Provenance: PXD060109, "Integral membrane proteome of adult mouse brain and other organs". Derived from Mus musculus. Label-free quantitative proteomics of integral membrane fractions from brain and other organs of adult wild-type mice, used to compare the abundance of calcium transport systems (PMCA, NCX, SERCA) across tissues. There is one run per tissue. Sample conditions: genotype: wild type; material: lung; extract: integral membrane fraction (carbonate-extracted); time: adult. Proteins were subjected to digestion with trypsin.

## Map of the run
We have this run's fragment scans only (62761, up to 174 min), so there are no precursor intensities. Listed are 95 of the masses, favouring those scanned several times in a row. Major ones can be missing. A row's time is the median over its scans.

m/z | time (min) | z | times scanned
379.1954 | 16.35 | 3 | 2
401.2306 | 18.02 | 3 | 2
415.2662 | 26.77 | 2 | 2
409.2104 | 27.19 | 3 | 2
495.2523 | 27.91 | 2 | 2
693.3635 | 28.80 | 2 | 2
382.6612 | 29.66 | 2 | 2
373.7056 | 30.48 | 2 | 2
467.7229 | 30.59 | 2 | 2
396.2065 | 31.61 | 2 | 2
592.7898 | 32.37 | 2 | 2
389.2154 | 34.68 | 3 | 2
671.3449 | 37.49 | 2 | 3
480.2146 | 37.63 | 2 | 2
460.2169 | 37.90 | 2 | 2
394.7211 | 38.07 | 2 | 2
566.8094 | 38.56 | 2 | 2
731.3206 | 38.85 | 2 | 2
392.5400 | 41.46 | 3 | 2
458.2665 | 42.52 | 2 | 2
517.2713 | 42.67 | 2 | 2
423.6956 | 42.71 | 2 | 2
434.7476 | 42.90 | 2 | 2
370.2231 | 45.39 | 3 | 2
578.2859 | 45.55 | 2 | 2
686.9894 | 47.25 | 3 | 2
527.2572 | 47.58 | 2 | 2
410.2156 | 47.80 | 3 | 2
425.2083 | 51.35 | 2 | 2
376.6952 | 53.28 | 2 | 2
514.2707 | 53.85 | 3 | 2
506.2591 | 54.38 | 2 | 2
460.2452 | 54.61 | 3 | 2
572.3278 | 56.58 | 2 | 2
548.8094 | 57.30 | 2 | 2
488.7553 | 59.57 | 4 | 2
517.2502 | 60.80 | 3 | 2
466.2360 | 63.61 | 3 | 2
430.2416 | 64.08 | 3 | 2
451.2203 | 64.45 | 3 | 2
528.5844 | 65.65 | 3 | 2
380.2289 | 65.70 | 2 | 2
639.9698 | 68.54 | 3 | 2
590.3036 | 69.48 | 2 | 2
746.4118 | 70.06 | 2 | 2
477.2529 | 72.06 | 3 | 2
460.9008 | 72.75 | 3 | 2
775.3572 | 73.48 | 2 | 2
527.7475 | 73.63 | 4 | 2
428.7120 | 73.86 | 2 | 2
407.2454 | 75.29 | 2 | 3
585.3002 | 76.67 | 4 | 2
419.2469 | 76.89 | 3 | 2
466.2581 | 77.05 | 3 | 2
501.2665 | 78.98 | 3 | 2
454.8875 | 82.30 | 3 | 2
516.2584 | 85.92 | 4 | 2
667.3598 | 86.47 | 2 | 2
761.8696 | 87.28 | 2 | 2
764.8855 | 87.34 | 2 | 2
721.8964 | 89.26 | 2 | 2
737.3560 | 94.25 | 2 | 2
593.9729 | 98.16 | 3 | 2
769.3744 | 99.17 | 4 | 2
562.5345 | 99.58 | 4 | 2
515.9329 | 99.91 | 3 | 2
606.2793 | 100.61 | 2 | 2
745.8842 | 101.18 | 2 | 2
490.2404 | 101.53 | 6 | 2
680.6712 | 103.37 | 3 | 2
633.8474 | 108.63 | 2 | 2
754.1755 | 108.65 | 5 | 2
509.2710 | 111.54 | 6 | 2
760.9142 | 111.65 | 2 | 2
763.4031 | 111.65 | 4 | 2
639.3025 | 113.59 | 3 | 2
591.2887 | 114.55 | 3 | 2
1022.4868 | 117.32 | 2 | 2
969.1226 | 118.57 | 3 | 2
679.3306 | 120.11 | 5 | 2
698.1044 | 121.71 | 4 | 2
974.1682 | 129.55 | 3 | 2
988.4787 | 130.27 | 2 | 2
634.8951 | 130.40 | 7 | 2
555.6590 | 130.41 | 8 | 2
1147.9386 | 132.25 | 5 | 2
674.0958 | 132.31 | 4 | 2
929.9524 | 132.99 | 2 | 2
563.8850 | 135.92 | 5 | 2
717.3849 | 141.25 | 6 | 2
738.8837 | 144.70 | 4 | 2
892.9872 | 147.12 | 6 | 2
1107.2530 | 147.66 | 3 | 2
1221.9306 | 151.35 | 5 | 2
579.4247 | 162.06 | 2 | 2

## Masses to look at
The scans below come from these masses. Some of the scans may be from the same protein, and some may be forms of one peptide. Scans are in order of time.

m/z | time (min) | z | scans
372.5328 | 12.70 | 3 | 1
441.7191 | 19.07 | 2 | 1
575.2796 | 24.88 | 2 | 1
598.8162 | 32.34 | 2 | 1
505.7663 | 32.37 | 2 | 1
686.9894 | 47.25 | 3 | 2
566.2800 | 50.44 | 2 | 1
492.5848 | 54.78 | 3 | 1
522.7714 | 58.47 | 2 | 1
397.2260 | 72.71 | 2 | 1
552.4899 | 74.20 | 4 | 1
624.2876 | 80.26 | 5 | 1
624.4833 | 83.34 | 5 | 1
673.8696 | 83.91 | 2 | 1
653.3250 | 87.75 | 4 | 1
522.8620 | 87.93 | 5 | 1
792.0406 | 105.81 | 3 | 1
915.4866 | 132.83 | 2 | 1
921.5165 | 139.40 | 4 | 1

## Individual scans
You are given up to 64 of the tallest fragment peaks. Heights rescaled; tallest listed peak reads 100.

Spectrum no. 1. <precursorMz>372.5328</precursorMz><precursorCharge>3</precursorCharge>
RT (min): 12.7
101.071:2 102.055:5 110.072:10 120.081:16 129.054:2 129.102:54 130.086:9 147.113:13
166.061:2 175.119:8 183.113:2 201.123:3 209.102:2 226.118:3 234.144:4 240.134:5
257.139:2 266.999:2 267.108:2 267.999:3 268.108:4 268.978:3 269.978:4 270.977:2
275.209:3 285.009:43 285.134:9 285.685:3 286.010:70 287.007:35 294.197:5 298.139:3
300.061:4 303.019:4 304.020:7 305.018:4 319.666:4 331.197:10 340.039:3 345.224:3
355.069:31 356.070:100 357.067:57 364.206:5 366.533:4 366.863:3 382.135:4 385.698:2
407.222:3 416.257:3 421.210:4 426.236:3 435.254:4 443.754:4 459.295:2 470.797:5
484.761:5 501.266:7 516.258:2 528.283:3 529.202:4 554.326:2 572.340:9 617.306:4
Labelled peaks: [(147.113, "y1"), (234.144, "y2"), (331.197, "y3"), (459.295, "y4"), (294.197, "y5^2"), (484.761, "y8^2"), (285.134, "b2"), (529.202, "b4"), (129.102, "y1-H2O"), (130.086, "y1-NH3"), (285.685, "y5-NH3^2"), (407.222, "y7-H2O^2"), (257.139, "a2"), (102.055, "Imm-E"), (110.072, "Imm-H"), (120.081, "Imm-F")]
Candidate sequences:
* FHEDKKPSK: probable, 95%
From: PALM2-AKAP2 fusion protein (Pakap, O54931)

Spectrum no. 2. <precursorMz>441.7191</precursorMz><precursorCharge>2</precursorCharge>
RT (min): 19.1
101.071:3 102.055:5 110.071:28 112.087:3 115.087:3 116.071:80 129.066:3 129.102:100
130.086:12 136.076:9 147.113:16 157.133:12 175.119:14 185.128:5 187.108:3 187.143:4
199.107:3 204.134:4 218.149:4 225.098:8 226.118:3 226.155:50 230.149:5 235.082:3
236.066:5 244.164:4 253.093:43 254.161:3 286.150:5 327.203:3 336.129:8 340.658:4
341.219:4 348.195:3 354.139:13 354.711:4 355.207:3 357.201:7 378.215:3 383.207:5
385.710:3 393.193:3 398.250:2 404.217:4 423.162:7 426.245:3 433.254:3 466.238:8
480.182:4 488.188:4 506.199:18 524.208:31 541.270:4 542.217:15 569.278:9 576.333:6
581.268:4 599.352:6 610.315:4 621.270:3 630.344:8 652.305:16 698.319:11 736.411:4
Labelled peaks: [(116.071, "y1"), (244.164, "y2"), (341.219, "y3"), (630.344, "y6"), (253.093, "b2"), (354.139, "b3"), (542.217, "b5"), (226.155, "y2-H2O"), (235.082, "b2-H2O"), (336.129, "b3-H2O"), (423.162, "b4-H2O"), (524.208, "b5-H2O"), (621.270, "b6-H2O"), (225.098, "a2"), (327.203, "internal TPK"), (110.071, "Imm-H")]
Candidate sequences:
* DHTSTPKP: confident, 99%
From: Isoform Er3 of Ankyrin-1 (Ank1, Q02357-3) (or a close relative)

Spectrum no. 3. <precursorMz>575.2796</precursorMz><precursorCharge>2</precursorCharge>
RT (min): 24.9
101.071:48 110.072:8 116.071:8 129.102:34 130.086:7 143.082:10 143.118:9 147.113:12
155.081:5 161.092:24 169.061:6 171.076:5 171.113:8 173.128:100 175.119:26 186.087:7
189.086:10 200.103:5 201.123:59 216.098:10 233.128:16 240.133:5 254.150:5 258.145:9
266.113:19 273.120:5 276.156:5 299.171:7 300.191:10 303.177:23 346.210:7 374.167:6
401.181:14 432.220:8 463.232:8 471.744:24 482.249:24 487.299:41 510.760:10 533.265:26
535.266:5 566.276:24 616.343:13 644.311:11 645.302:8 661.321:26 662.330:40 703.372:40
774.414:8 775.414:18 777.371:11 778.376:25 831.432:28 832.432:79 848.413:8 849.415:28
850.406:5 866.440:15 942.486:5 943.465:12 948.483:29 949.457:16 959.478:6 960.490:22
Labelled peaks: [(175.119, "y1"), (487.299, "y4"), (616.343, "y5"), (703.372, "y6"), (866.440, "y7"), (482.249, "y8^2"), (510.760, "y9^2"), (849.415, "y7-NH3"), (169.061, "b2-H2O"), (266.113, "b3-H2O"), (566.276, "precursor-H2O^2")]
Candidate sequences:
* EGPYSEPSKR: confident, 99%
From: PALM2-AKAP2 fusion protein (Pakap, O54931)

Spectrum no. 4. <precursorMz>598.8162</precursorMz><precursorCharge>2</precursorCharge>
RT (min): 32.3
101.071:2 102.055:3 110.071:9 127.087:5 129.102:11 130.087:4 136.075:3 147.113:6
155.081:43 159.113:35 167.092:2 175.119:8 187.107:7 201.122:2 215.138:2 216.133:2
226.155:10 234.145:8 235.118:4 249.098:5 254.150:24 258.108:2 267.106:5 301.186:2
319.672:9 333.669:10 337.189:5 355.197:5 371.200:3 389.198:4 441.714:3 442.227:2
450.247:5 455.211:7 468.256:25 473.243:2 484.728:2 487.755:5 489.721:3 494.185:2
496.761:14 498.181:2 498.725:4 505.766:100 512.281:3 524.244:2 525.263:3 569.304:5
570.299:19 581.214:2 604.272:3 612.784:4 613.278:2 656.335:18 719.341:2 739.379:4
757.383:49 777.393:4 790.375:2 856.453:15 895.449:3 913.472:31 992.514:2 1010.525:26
Labelled peaks: [(147.113, "y1"), (234.145, "y2"), (371.200, "y3"), (468.256, "y4"), (569.304, "y5"), (656.335, "y6"), (757.383, "y7"), (856.453, "y8"), (913.472, "y9"), (1010.525, "y10"), (505.766, "y10^2"), (187.107, "b2"), (129.102, "y1-H2O"), (130.087, "y1-NH3"), (216.133, "y2-H2O"), (450.247, "y4-H2O"), (739.379, "y7-H2O"), (992.514, "y10-H2O"), (496.761, "y10-H2O^2"), (473.243, "b10-H2O^2"), (159.113, "a2"), (127.087, "internal PG-CO"), (155.081, "internal PG"), (201.122, "internal VT"), (235.118, "internal PH"), (254.150, "internal VPG"), (355.197, "internal PGVT"), (442.227, "internal PGVTS"), (110.071, "Imm-H")]
Candidate sequences:
* SVPGVTSTPHSK: confident, 99%
From: PALM2-AKAP2 fusion protein (Pakap, O54931)

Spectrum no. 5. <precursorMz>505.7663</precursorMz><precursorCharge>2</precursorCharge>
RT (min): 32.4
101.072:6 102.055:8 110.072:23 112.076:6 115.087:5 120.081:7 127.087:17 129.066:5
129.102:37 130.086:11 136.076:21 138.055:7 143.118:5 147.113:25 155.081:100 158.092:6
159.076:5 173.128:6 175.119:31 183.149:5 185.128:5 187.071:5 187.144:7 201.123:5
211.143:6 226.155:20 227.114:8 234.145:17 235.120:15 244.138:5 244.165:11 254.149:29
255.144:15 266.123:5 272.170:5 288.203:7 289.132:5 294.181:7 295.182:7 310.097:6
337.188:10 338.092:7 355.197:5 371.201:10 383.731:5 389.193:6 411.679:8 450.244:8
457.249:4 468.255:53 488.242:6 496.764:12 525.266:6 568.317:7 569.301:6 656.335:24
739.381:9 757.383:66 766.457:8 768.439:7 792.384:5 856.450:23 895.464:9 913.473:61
Compared with scan 4, the neutral mass is about 186.10 Da lighter. Recurring here: that scan's y2, y3, y4, y5, y6, y7, y8 and y9.
Labelled peaks: [(147.113, "y1"), (234.145, "y2"), (371.201, "y3"), (468.255, "y4"), (569.301, "y5"), (656.335, "y6"), (757.383, "y7"), (856.450, "y8"), (913.473, "y9"), (155.081, "b2"), (254.149, "b3"), (355.197, "b4"), (389.193, "b8^2"), (129.102, "y1-H2O"), (130.086, "y1-NH3"), (450.244, "y4-H2O"), (895.464, "y9-H2O"), (337.188, "b4-H2O"), (525.266, "b6-H2O"), (127.087, "a2"), (226.155, "a3"), (496.764, "precursor-H2O^2"), (173.128, "internal VT-CO"), (201.123, "internal VT"), (235.120, "internal PH"), (110.072, "Imm-H")]
Candidate sequences:
* PGVTSTPHSK: confident, 99%
From: PALM2-AKAP2 fusion protein (Pakap, O54931)

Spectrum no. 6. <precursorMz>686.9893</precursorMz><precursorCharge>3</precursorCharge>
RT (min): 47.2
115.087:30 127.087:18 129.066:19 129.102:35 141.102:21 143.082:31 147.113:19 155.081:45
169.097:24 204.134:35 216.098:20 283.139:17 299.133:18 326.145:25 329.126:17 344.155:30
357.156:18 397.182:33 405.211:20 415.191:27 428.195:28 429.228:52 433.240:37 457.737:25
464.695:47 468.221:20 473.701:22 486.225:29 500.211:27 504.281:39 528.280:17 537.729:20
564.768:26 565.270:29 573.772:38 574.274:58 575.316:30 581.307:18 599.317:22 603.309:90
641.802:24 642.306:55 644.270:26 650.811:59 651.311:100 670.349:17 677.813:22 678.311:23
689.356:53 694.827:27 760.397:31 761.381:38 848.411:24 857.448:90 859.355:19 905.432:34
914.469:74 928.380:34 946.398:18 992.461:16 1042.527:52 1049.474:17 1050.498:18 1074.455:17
Labelled peaks: [(147.113, "y1"), (204.134, "y2"), (433.240, "y4"), (504.281, "y5"), (575.316, "y6"), (689.356, "y7"), (760.397, "y8"), (857.448, "y9"), (429.228, "y9^2"), (914.469, "y10"), (457.737, "y10^2"), (1042.527, "y12"), (169.097, "b2"), (329.126, "b3"), (428.195, "b4"), (644.270, "b6"), (859.355, "b8"), (946.398, "b9"), (1074.455, "b11"), (129.102, "y1-H2O"), (928.380, "b9-H2O"), (141.102, "a2"), (216.098, "internal SAG"), (283.139, "internal PAN"), (357.156, "internal PC[Carbamidomethyl]V")]
Candidate sequences:
* APC[Carbamidomethyl]VSESQSAGAGPANAATQGK: confident, 99%
From: PALM2-AKAP2 fusion protein (Pakap, O54931)
Another precursor seems to contribute: AASGGAALASPGPGSGSGTPTGSGGK (3+, m/z 686.34): b2 143.082, b5 344.155, y5 405.211, b6 415.191, b8 599.317, y7 603.309, b9 670.349, y9 761.381, y10 848.411, y11 905.432, y12 992.461

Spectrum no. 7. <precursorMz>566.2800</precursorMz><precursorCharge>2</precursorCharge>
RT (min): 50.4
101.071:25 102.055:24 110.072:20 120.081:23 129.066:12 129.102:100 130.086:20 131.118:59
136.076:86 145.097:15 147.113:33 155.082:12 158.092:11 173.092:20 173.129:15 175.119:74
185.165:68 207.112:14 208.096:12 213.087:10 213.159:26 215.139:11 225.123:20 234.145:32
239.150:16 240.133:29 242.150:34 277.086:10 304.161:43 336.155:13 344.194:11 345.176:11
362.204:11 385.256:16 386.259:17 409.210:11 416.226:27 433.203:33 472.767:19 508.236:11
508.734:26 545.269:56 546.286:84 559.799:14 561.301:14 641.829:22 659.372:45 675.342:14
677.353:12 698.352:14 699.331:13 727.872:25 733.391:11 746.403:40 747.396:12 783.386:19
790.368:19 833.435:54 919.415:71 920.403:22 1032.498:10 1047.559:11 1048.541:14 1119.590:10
Labelled peaks: none made
Candidate sequences: unassigned

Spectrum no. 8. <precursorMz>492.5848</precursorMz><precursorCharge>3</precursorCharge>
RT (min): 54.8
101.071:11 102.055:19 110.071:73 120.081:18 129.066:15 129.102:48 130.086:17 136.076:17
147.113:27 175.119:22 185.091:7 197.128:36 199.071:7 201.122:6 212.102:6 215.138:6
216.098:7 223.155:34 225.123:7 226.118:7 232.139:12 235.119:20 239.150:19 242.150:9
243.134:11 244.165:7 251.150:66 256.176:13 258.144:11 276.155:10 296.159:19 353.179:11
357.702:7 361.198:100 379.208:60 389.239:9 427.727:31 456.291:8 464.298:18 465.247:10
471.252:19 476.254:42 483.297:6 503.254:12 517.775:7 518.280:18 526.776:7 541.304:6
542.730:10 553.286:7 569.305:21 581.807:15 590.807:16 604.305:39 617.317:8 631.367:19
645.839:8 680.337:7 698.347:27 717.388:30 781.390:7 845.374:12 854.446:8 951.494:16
Labelled peaks: [(147.113, "y1"), (276.155, "y2"), (389.239, "y3"), (518.280, "y4"), (631.367, "y5"), (256.176, "b2"), (569.305, "b5"), (698.347, "b6"), (845.374, "b7"), (129.102, "y1-H2O"), (130.086, "y1-NH3"), (258.144, "y2-H2O"), (239.150, "b2-NH3"), (120.081, "b2-NH3^2"), (680.337, "b6-H2O"), (471.252, "precursor-CH4SO^3"), (102.055, "Imm-E")]
Candidate sequences:
* VRPSEEM[Oxidation]IELEK: confident, 99%
From: PALM2-AKAP2 fusion protein (Pakap, O54931)

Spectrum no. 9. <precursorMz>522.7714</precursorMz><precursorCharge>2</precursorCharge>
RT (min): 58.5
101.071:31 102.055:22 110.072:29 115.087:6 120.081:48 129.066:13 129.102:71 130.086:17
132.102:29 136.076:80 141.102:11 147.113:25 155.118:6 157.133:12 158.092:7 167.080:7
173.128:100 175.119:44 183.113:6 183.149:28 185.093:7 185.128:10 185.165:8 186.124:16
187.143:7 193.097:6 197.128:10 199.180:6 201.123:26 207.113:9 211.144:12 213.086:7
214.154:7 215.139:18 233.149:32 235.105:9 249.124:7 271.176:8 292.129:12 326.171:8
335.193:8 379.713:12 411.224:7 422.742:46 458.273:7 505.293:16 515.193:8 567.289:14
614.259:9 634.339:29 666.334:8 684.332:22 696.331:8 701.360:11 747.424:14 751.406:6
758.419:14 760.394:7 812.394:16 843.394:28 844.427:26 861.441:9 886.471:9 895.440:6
Labelled peaks: [(132.102, "y1"), (233.149, "y2"), (684.332, "b6"), (812.394, "b7"), (215.139, "y2-H2O"), (666.334, "b6-H2O"), (895.440, "b8-H2O"), (101.071, "Imm-Q"), (136.076, "Imm-Y")]
Candidate sequences:
* KTYAGYQTL: probable, 90%
From: Isoform LAMP-2C of Lysosome-associated membrane glycoprotein 2 (Lamp2, P17047-3) (or a close relative)

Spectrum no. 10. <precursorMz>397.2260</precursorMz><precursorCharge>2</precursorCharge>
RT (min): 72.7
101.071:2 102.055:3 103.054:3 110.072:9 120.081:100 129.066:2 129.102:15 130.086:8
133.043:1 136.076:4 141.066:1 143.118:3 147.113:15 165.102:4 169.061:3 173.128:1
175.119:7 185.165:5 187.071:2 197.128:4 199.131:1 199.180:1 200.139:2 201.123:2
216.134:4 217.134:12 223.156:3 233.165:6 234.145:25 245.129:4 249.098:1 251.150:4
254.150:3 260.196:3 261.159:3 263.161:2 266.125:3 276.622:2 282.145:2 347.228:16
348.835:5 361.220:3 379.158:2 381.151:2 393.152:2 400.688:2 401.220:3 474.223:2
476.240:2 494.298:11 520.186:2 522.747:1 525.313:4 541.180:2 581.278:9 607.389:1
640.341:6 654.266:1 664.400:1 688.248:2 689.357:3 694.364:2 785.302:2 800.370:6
Labelled peaks: [(147.113, "y1"), (234.145, "y2"), (347.228, "y3"), (494.298, "y4"), (664.400, "y6"), (187.071, "b2"), (129.102, "y1-H2O"), (130.086, "y1-NH3"), (216.134, "y2-H2O"), (169.061, "b2-H2O"), (282.145, "b3-H2O"), (102.055, "a1"), (173.128, "internal IS-CO"), (201.123, "internal IS"), (233.165, "internal IF-CO"), (261.159, "internal IF"), (120.081, "Imm-F")]
Candidate sequences:
* EGIFISK: likely, 75%
* EGLFLSK: unlikely, 25%
From: Protein scribble homolog (Scrib, Q80U72)

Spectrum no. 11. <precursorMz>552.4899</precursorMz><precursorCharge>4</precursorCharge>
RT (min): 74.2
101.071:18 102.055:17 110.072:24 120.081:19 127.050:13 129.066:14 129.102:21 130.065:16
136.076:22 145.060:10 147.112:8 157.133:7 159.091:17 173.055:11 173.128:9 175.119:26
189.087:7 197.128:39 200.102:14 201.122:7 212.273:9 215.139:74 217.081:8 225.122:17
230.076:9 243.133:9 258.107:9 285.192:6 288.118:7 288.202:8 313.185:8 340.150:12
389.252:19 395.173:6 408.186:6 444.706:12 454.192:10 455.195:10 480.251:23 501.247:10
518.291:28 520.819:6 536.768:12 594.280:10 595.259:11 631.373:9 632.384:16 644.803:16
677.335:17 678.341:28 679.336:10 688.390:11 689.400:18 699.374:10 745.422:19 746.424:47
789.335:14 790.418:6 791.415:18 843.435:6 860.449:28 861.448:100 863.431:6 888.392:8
Labelled peaks: [(595.259, "y5"), (789.335, "y7"), (395.173, "y7^2"), (444.706, "y8^2"), (501.247, "y9^2"), (536.768, "y10^2"), (594.280, "y11^2"), (644.803, "y12^2"), (173.055, "b2"), (145.060, "a2"), (101.071, "Imm-Q"), (102.055, "Imm-E"), (110.072, "Imm-H"), (159.091, "Imm-W")]
Candidate sequences:
* GDQEWSSETDALVGHHQSHS: probable, 90%
From: Transmembrane protein 179B (Tmem179b, Q9CY24)
Another precursor seems to contribute: EIDGGLETLR (2+, m/z 551.79): y1 175.119, b2 243.133, y2 288.202, y3 389.252, y4 518.291, y5 631.373, y7 745.422, y8 860.449

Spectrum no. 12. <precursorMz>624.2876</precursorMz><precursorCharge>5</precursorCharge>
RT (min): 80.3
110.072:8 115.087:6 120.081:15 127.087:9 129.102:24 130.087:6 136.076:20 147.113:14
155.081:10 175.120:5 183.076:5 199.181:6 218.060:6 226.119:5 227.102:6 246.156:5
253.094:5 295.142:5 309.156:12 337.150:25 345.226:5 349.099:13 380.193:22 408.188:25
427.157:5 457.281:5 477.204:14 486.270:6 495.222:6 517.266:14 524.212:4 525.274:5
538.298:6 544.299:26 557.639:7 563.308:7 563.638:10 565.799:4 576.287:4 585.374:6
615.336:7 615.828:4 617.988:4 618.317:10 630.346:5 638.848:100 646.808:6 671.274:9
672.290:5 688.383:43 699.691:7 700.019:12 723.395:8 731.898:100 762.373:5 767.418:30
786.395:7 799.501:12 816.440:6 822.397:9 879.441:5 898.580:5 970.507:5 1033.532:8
Labelled peaks: [(175.120, "y1"), (246.156, "y2"), (345.226, "y3"), (646.808, "y11^2"), (253.094, "b2"), (427.157, "b4"), (524.212, "b5"), (671.274, "b6"), (672.290, "y6-NH3"), (110.072, "Imm-H"), (120.081, "Imm-F"), (136.076, "Imm-Y")]
Candidate sequences:
* DHSSPFYSPSHNGLLADHHESLDNDVAR: probable, 90%
From: PALM2-AKAP2 fusion protein (Pakap, O54931)

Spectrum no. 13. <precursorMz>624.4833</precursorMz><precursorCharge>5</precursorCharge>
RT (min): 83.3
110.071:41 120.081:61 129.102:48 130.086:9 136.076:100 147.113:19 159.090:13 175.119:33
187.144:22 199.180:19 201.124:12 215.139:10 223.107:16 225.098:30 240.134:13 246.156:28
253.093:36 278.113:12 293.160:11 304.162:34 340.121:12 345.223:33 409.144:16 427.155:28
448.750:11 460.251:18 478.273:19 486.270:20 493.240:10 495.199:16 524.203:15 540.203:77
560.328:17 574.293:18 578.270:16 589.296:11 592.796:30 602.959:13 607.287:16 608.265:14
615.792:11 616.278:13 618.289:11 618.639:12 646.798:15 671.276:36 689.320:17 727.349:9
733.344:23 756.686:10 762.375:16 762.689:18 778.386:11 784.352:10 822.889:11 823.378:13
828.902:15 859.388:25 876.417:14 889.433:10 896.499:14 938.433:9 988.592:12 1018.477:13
Compared with scan 12, this peptide measures about 0.98 Da heavier. Recurring here: scan 12's b2, b4, b5, b6, y1, y2, y3 and y11^2.
Labelled peaks: [(175.119, "y1"), (246.156, "y2"), (345.223, "y3"), (460.251, "y4"), (574.293, "y5"), (689.320, "y6"), (889.433, "y8"), (1018.477, "y9"), (578.270, "y10^2"), (646.798, "y11^2"), (733.344, "y20^3"), (253.093, "b2"), (340.121, "b3"), (427.155, "b4"), (524.203, "b5"), (671.276, "b6"), (409.144, "b4-H2O"), (225.098, "a2"), (201.124, "internal SL"), (110.071, "Imm-H"), (120.081, "Imm-F"), (136.076, "Imm-Y")]
Candidate sequences:
* DHSSPFYSPSHN[Deamidated]GLLADHHESLDNDVAR: likely, 70%
From: PALM2-AKAP2 fusion protein (Pakap, O54931), if the peptide is right

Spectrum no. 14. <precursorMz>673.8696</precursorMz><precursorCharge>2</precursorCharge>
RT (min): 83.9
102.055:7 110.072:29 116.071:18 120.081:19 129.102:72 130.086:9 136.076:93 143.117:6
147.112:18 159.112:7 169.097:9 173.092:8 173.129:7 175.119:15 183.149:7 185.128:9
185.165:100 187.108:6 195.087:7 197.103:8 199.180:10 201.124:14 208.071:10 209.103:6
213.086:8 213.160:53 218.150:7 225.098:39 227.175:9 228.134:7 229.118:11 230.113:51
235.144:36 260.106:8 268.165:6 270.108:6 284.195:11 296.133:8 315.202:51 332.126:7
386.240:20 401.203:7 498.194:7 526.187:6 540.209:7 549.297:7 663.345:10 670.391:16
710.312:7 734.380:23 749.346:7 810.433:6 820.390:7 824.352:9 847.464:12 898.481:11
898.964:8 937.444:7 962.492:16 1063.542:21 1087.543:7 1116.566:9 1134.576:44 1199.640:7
Labelled peaks: [(147.112, "y1"), (218.150, "y2"), (315.202, "y3"), (386.240, "y4"), (549.297, "y5"), (663.345, "y6"), (734.380, "y7"), (847.464, "y8"), (962.492, "y9"), (1063.542, "y10"), (1134.576, "y11"), (213.160, "b2"), (284.195, "b3"), (129.102, "y1-H2O"), (130.086, "y1-NH3"), (201.124, "y2-NH3"), (1116.566, "y11-H2O"), (185.165, "a2"), (169.097, "internal AP"), (173.092, "internal AT"), (185.128, "internal IA"), (229.118, "internal DL"), (401.203, "internal IATD"), (136.076, "Imm-Y")]
Candidate sequences:
* VIATDLANYAPAK: confident, 99%
From: Sec1 family domain-containing protein 2 (Scfd2, Q8BTY8)

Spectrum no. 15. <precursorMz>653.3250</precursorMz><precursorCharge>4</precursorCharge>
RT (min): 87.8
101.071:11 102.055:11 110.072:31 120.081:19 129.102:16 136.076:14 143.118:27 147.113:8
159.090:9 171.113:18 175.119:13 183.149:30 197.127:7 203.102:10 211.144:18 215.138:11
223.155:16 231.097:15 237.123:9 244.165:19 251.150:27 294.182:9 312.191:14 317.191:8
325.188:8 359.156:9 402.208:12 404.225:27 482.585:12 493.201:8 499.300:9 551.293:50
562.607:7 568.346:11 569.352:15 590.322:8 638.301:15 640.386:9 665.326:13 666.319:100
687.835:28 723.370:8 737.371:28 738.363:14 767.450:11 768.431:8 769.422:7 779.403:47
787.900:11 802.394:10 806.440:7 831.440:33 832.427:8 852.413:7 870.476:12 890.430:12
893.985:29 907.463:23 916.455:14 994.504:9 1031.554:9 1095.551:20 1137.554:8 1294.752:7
Labelled peaks: [(175.119, "y1"), (317.191, "y3"), (404.225, "y4"), (551.293, "y5"), (666.319, "y6"), (779.403, "y7"), (907.463, "y8"), (1137.554, "y10"), (251.150, "b2"), (665.326, "b6"), (638.301, "b11^2"), (687.835, "b12^2"), (737.371, "b13^2"), (787.900, "b14^2"), (852.413, "b15^2"), (890.430, "y8-NH3"), (223.155, "a2"), (143.118, "internal GI-CO"), (171.113, "internal GI"), (203.102, "internal TE-CO"), (231.097, "internal TE"), (359.156, "internal TEQ"), (101.071, "Imm-Q"), (102.055, "Imm-E"), (110.072, "Imm-H"), (120.081, "Imm-F")]
Candidate sequences:
* HLDGIEHTKEDVVTEQIDFSAAR: confident, 99%
From: PALM2-AKAP2 fusion protein (Pakap, O54931)

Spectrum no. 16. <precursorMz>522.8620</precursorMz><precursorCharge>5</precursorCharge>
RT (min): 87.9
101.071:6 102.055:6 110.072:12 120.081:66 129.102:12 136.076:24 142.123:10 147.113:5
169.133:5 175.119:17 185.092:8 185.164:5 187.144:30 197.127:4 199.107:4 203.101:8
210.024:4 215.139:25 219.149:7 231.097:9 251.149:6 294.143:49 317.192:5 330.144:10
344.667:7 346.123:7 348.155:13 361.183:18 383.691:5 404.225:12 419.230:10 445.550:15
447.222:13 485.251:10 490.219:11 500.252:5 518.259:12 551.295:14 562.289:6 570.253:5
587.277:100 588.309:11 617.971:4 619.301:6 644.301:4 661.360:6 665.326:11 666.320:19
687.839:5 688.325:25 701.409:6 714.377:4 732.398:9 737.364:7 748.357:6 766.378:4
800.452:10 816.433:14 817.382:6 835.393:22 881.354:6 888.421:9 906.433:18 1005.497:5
Same neutral mass as scan 15, in a different charge state and at about the same time. The peaks in common include that scan's b6, b12^2, b13^2, y1, y3, y4, y5 and y6.
Labelled peaks: [(175.119, "y1"), (317.192, "y3"), (404.225, "y4"), (551.295, "y5"), (666.320, "y6"), (251.149, "b2"), (665.326, "b6"), (687.839, "b12^2"), (737.364, "b13^2"), (203.101, "b4-H2O^2"), (101.071, "Imm-Q"), (102.055, "Imm-E"), (110.072, "Imm-H"), (120.081, "Imm-F")]
Candidate sequences:
* HLDGIEHTKEDVVTEQIDFSAAR: probable, 90%
From: PALM2-AKAP2 fusion protein (Pakap, O54931)

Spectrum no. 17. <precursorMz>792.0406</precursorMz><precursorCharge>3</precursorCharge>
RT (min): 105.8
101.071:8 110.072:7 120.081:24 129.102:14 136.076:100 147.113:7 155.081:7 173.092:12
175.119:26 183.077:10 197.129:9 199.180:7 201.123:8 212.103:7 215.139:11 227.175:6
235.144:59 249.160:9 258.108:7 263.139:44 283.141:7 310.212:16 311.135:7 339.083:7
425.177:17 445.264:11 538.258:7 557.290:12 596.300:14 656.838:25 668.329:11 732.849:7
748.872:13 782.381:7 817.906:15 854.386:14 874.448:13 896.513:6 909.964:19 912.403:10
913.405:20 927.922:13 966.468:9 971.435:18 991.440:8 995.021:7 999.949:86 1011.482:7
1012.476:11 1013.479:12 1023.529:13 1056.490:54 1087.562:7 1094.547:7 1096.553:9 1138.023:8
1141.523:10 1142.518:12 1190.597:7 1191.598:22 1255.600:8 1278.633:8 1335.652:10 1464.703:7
Labelled peaks: none made
Candidate sequences: unknown

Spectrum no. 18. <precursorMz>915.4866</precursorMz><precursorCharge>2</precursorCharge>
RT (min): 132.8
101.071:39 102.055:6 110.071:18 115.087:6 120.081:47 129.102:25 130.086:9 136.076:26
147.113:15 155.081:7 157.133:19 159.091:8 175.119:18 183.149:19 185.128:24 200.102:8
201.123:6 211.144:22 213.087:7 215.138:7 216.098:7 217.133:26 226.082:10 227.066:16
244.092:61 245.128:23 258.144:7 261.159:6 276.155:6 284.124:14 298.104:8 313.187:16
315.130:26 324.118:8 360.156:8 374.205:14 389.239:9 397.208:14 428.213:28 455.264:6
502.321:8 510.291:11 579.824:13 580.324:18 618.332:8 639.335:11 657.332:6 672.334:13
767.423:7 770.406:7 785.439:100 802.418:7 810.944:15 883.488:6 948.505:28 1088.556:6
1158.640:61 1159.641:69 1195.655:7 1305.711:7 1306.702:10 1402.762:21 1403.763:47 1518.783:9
Labelled peaks: [(147.113, "y1"), (276.155, "y2"), (389.239, "y3"), (502.321, "y4"), (785.439, "y7"), (948.505, "y8"), (1158.640, "y10"), (579.824, "y10^2"), (1305.711, "y11"), (1402.762, "y12"), (185.128, "b2"), (313.187, "b3"), (428.213, "b4"), (672.334, "b6"), (129.102, "y1-H2O"), (130.086, "y1-NH3"), (258.144, "y2-H2O"), (767.423, "y7-H2O"), (157.133, "a2"), (155.081, "internal PG"), (183.149, "internal PL-CO"), (200.102, "internal AQ"), (211.144, "internal PL"), (213.087, "internal DP"), (216.098, "internal QD-CO"), (217.133, "internal PF-CO"), (244.092, "internal QD"), (245.128, "internal PF"), (284.124, "internal PGE"), (315.130, "internal AQD"), (360.156, "internal DPF"), (374.205, "internal PLY"), (397.208, "internal PGEL"), (455.264, "internal PFPL"), (510.291, "internal PGELL"), (618.332, "internal PFPLY"), (639.335, "internal PGELLE"), (101.071, "Imm-Q"), (102.055, "Imm-E"), (120.081, "Imm-F"), (136.076, "Imm-Y"), (580.324, "y10^2 M+1"), (1159.641, "y10 M+1")]
Candidate sequences:
* LAQDPFPLYPGELLEK: confident, 99%
From: Major vault protein (Mvp, Q9EQK5)

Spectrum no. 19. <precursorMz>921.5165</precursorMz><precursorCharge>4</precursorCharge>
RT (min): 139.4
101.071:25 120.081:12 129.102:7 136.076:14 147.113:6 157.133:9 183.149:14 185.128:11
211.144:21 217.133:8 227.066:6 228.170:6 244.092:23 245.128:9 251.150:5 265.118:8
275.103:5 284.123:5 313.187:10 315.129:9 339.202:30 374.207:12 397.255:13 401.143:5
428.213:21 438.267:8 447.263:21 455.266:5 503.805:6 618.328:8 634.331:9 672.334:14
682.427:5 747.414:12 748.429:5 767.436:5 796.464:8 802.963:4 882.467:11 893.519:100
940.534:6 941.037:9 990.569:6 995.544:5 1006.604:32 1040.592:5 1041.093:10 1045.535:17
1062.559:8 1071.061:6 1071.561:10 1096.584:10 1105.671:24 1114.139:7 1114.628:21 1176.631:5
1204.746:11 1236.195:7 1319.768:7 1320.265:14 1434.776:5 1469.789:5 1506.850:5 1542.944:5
Compared with scan 18, this peptide measures about 1853.08 Da heavier. Recurring here: scan 18's b2, b3, b4, b6 and y1.
Labelled peaks: [(147.113, "y1"), (397.255, "y3"), (682.427, "y6"), (796.464, "y7"), (893.519, "y8"), (447.263, "y8^2"), (1006.604, "y9"), (503.805, "y9^2"), (1105.671, "y10"), (1204.746, "y11"), (1542.944, "y14"), (1319.768, "y24^2"), (185.128, "b2"), (313.187, "b3"), (428.213, "b4"), (672.334, "b6"), (882.467, "b8"), (1045.535, "b9"), (1071.061, "b19^2"), (129.102, "y1-H2O"), (157.133, "a2"), (183.149, "internal PL-CO"), (211.144, "internal PL"), (217.133, "internal PF-CO"), (244.092, "internal QD"), (245.128, "internal PF"), (251.150, "internal LH"), (284.123, "internal PGE"), (315.129, "internal AQD"), (339.202, "internal PLQ"), (374.207, "internal PLY"), (438.267, "internal PLQV"), (455.266, "internal PFPL"), (618.328, "internal PFPLY"), (634.331, "internal PNTALH"), (101.071, "Imm-Q"), (120.081, "Imm-F"), (136.076, "Imm-Y"), (1071.561, "b19^2 M+1"), (1320.265, "y24^2 M+1")]
Candidate sequences:
* LAQDPFPLYPGELLEKDITPLQVVLPNTALHLK: probable, 90%
From: Major vault protein (Mvp, Q9EQK5)

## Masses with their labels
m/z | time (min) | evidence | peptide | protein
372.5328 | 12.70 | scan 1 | FHEDKKPSK | Pakap
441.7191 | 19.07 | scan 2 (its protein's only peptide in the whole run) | DHTSTPKP | Ank1 (or a close relative) (rests on one peptide)
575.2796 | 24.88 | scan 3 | EGPYSEPSKR | Pakap
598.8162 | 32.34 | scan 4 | SVPGVTSTPHSK | Pakap
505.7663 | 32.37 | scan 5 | PGVTSTPHSK | Pakap
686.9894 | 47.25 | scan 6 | APC[Carbamidomethyl]VSESQSAGAGPANAATQGK | Pakap
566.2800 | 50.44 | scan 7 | not assigned | -
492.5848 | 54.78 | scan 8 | VRPSEEM[Oxidation]IELEK | Pakap
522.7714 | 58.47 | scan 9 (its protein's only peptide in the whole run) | KTYAGYQTL | Lamp2 (or a close relative) (rests on one peptide)
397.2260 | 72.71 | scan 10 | EGIFISK (I or L uncertain) | Scrib
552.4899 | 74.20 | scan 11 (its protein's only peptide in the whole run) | GDQEWSSETDALVGHHQSHS | Tmem179b (rests on one peptide)
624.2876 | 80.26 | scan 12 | DHSSPFYSPSHNGLLADHHESLDNDVAR | Pakap
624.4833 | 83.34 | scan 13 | DHSSPFYSPSHN[Deamidated]GLLADHHESLDNDVAR (uncertain) | Pakap, if the peptide is right
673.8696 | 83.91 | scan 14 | VIATDLANYAPAK | Scfd2
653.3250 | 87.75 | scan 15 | HLDGIEHTKEDVVTEQIDFSAAR | Pakap
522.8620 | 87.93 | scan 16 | HLDGIEHTKEDVVTEQIDFSAAR | Pakap
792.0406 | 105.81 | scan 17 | not assigned | -
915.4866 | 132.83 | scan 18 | LAQDPFPLYPGELLEK | Mvp
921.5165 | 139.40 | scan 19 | LAQDPFPLYPGELLEKDITPLQVVLPNTALHLK | Mvp

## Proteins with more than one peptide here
- Scans 1, 3, 4, 5, 6, 8, 12, 15 and 16: 8 peptides of PALM2-AKAP2 fusion protein (Pakap, O54931). These scans cover residues 208-247, 380-388, 405-416, 522-544 and 610-641 of its 1089 residues. Scan 13 may belong here too.
- Scans 18 and 19: 2 peptides of Major vault protein (Mvp, Q9EQK5). These scans cover residues 92-124 of its 861 residues.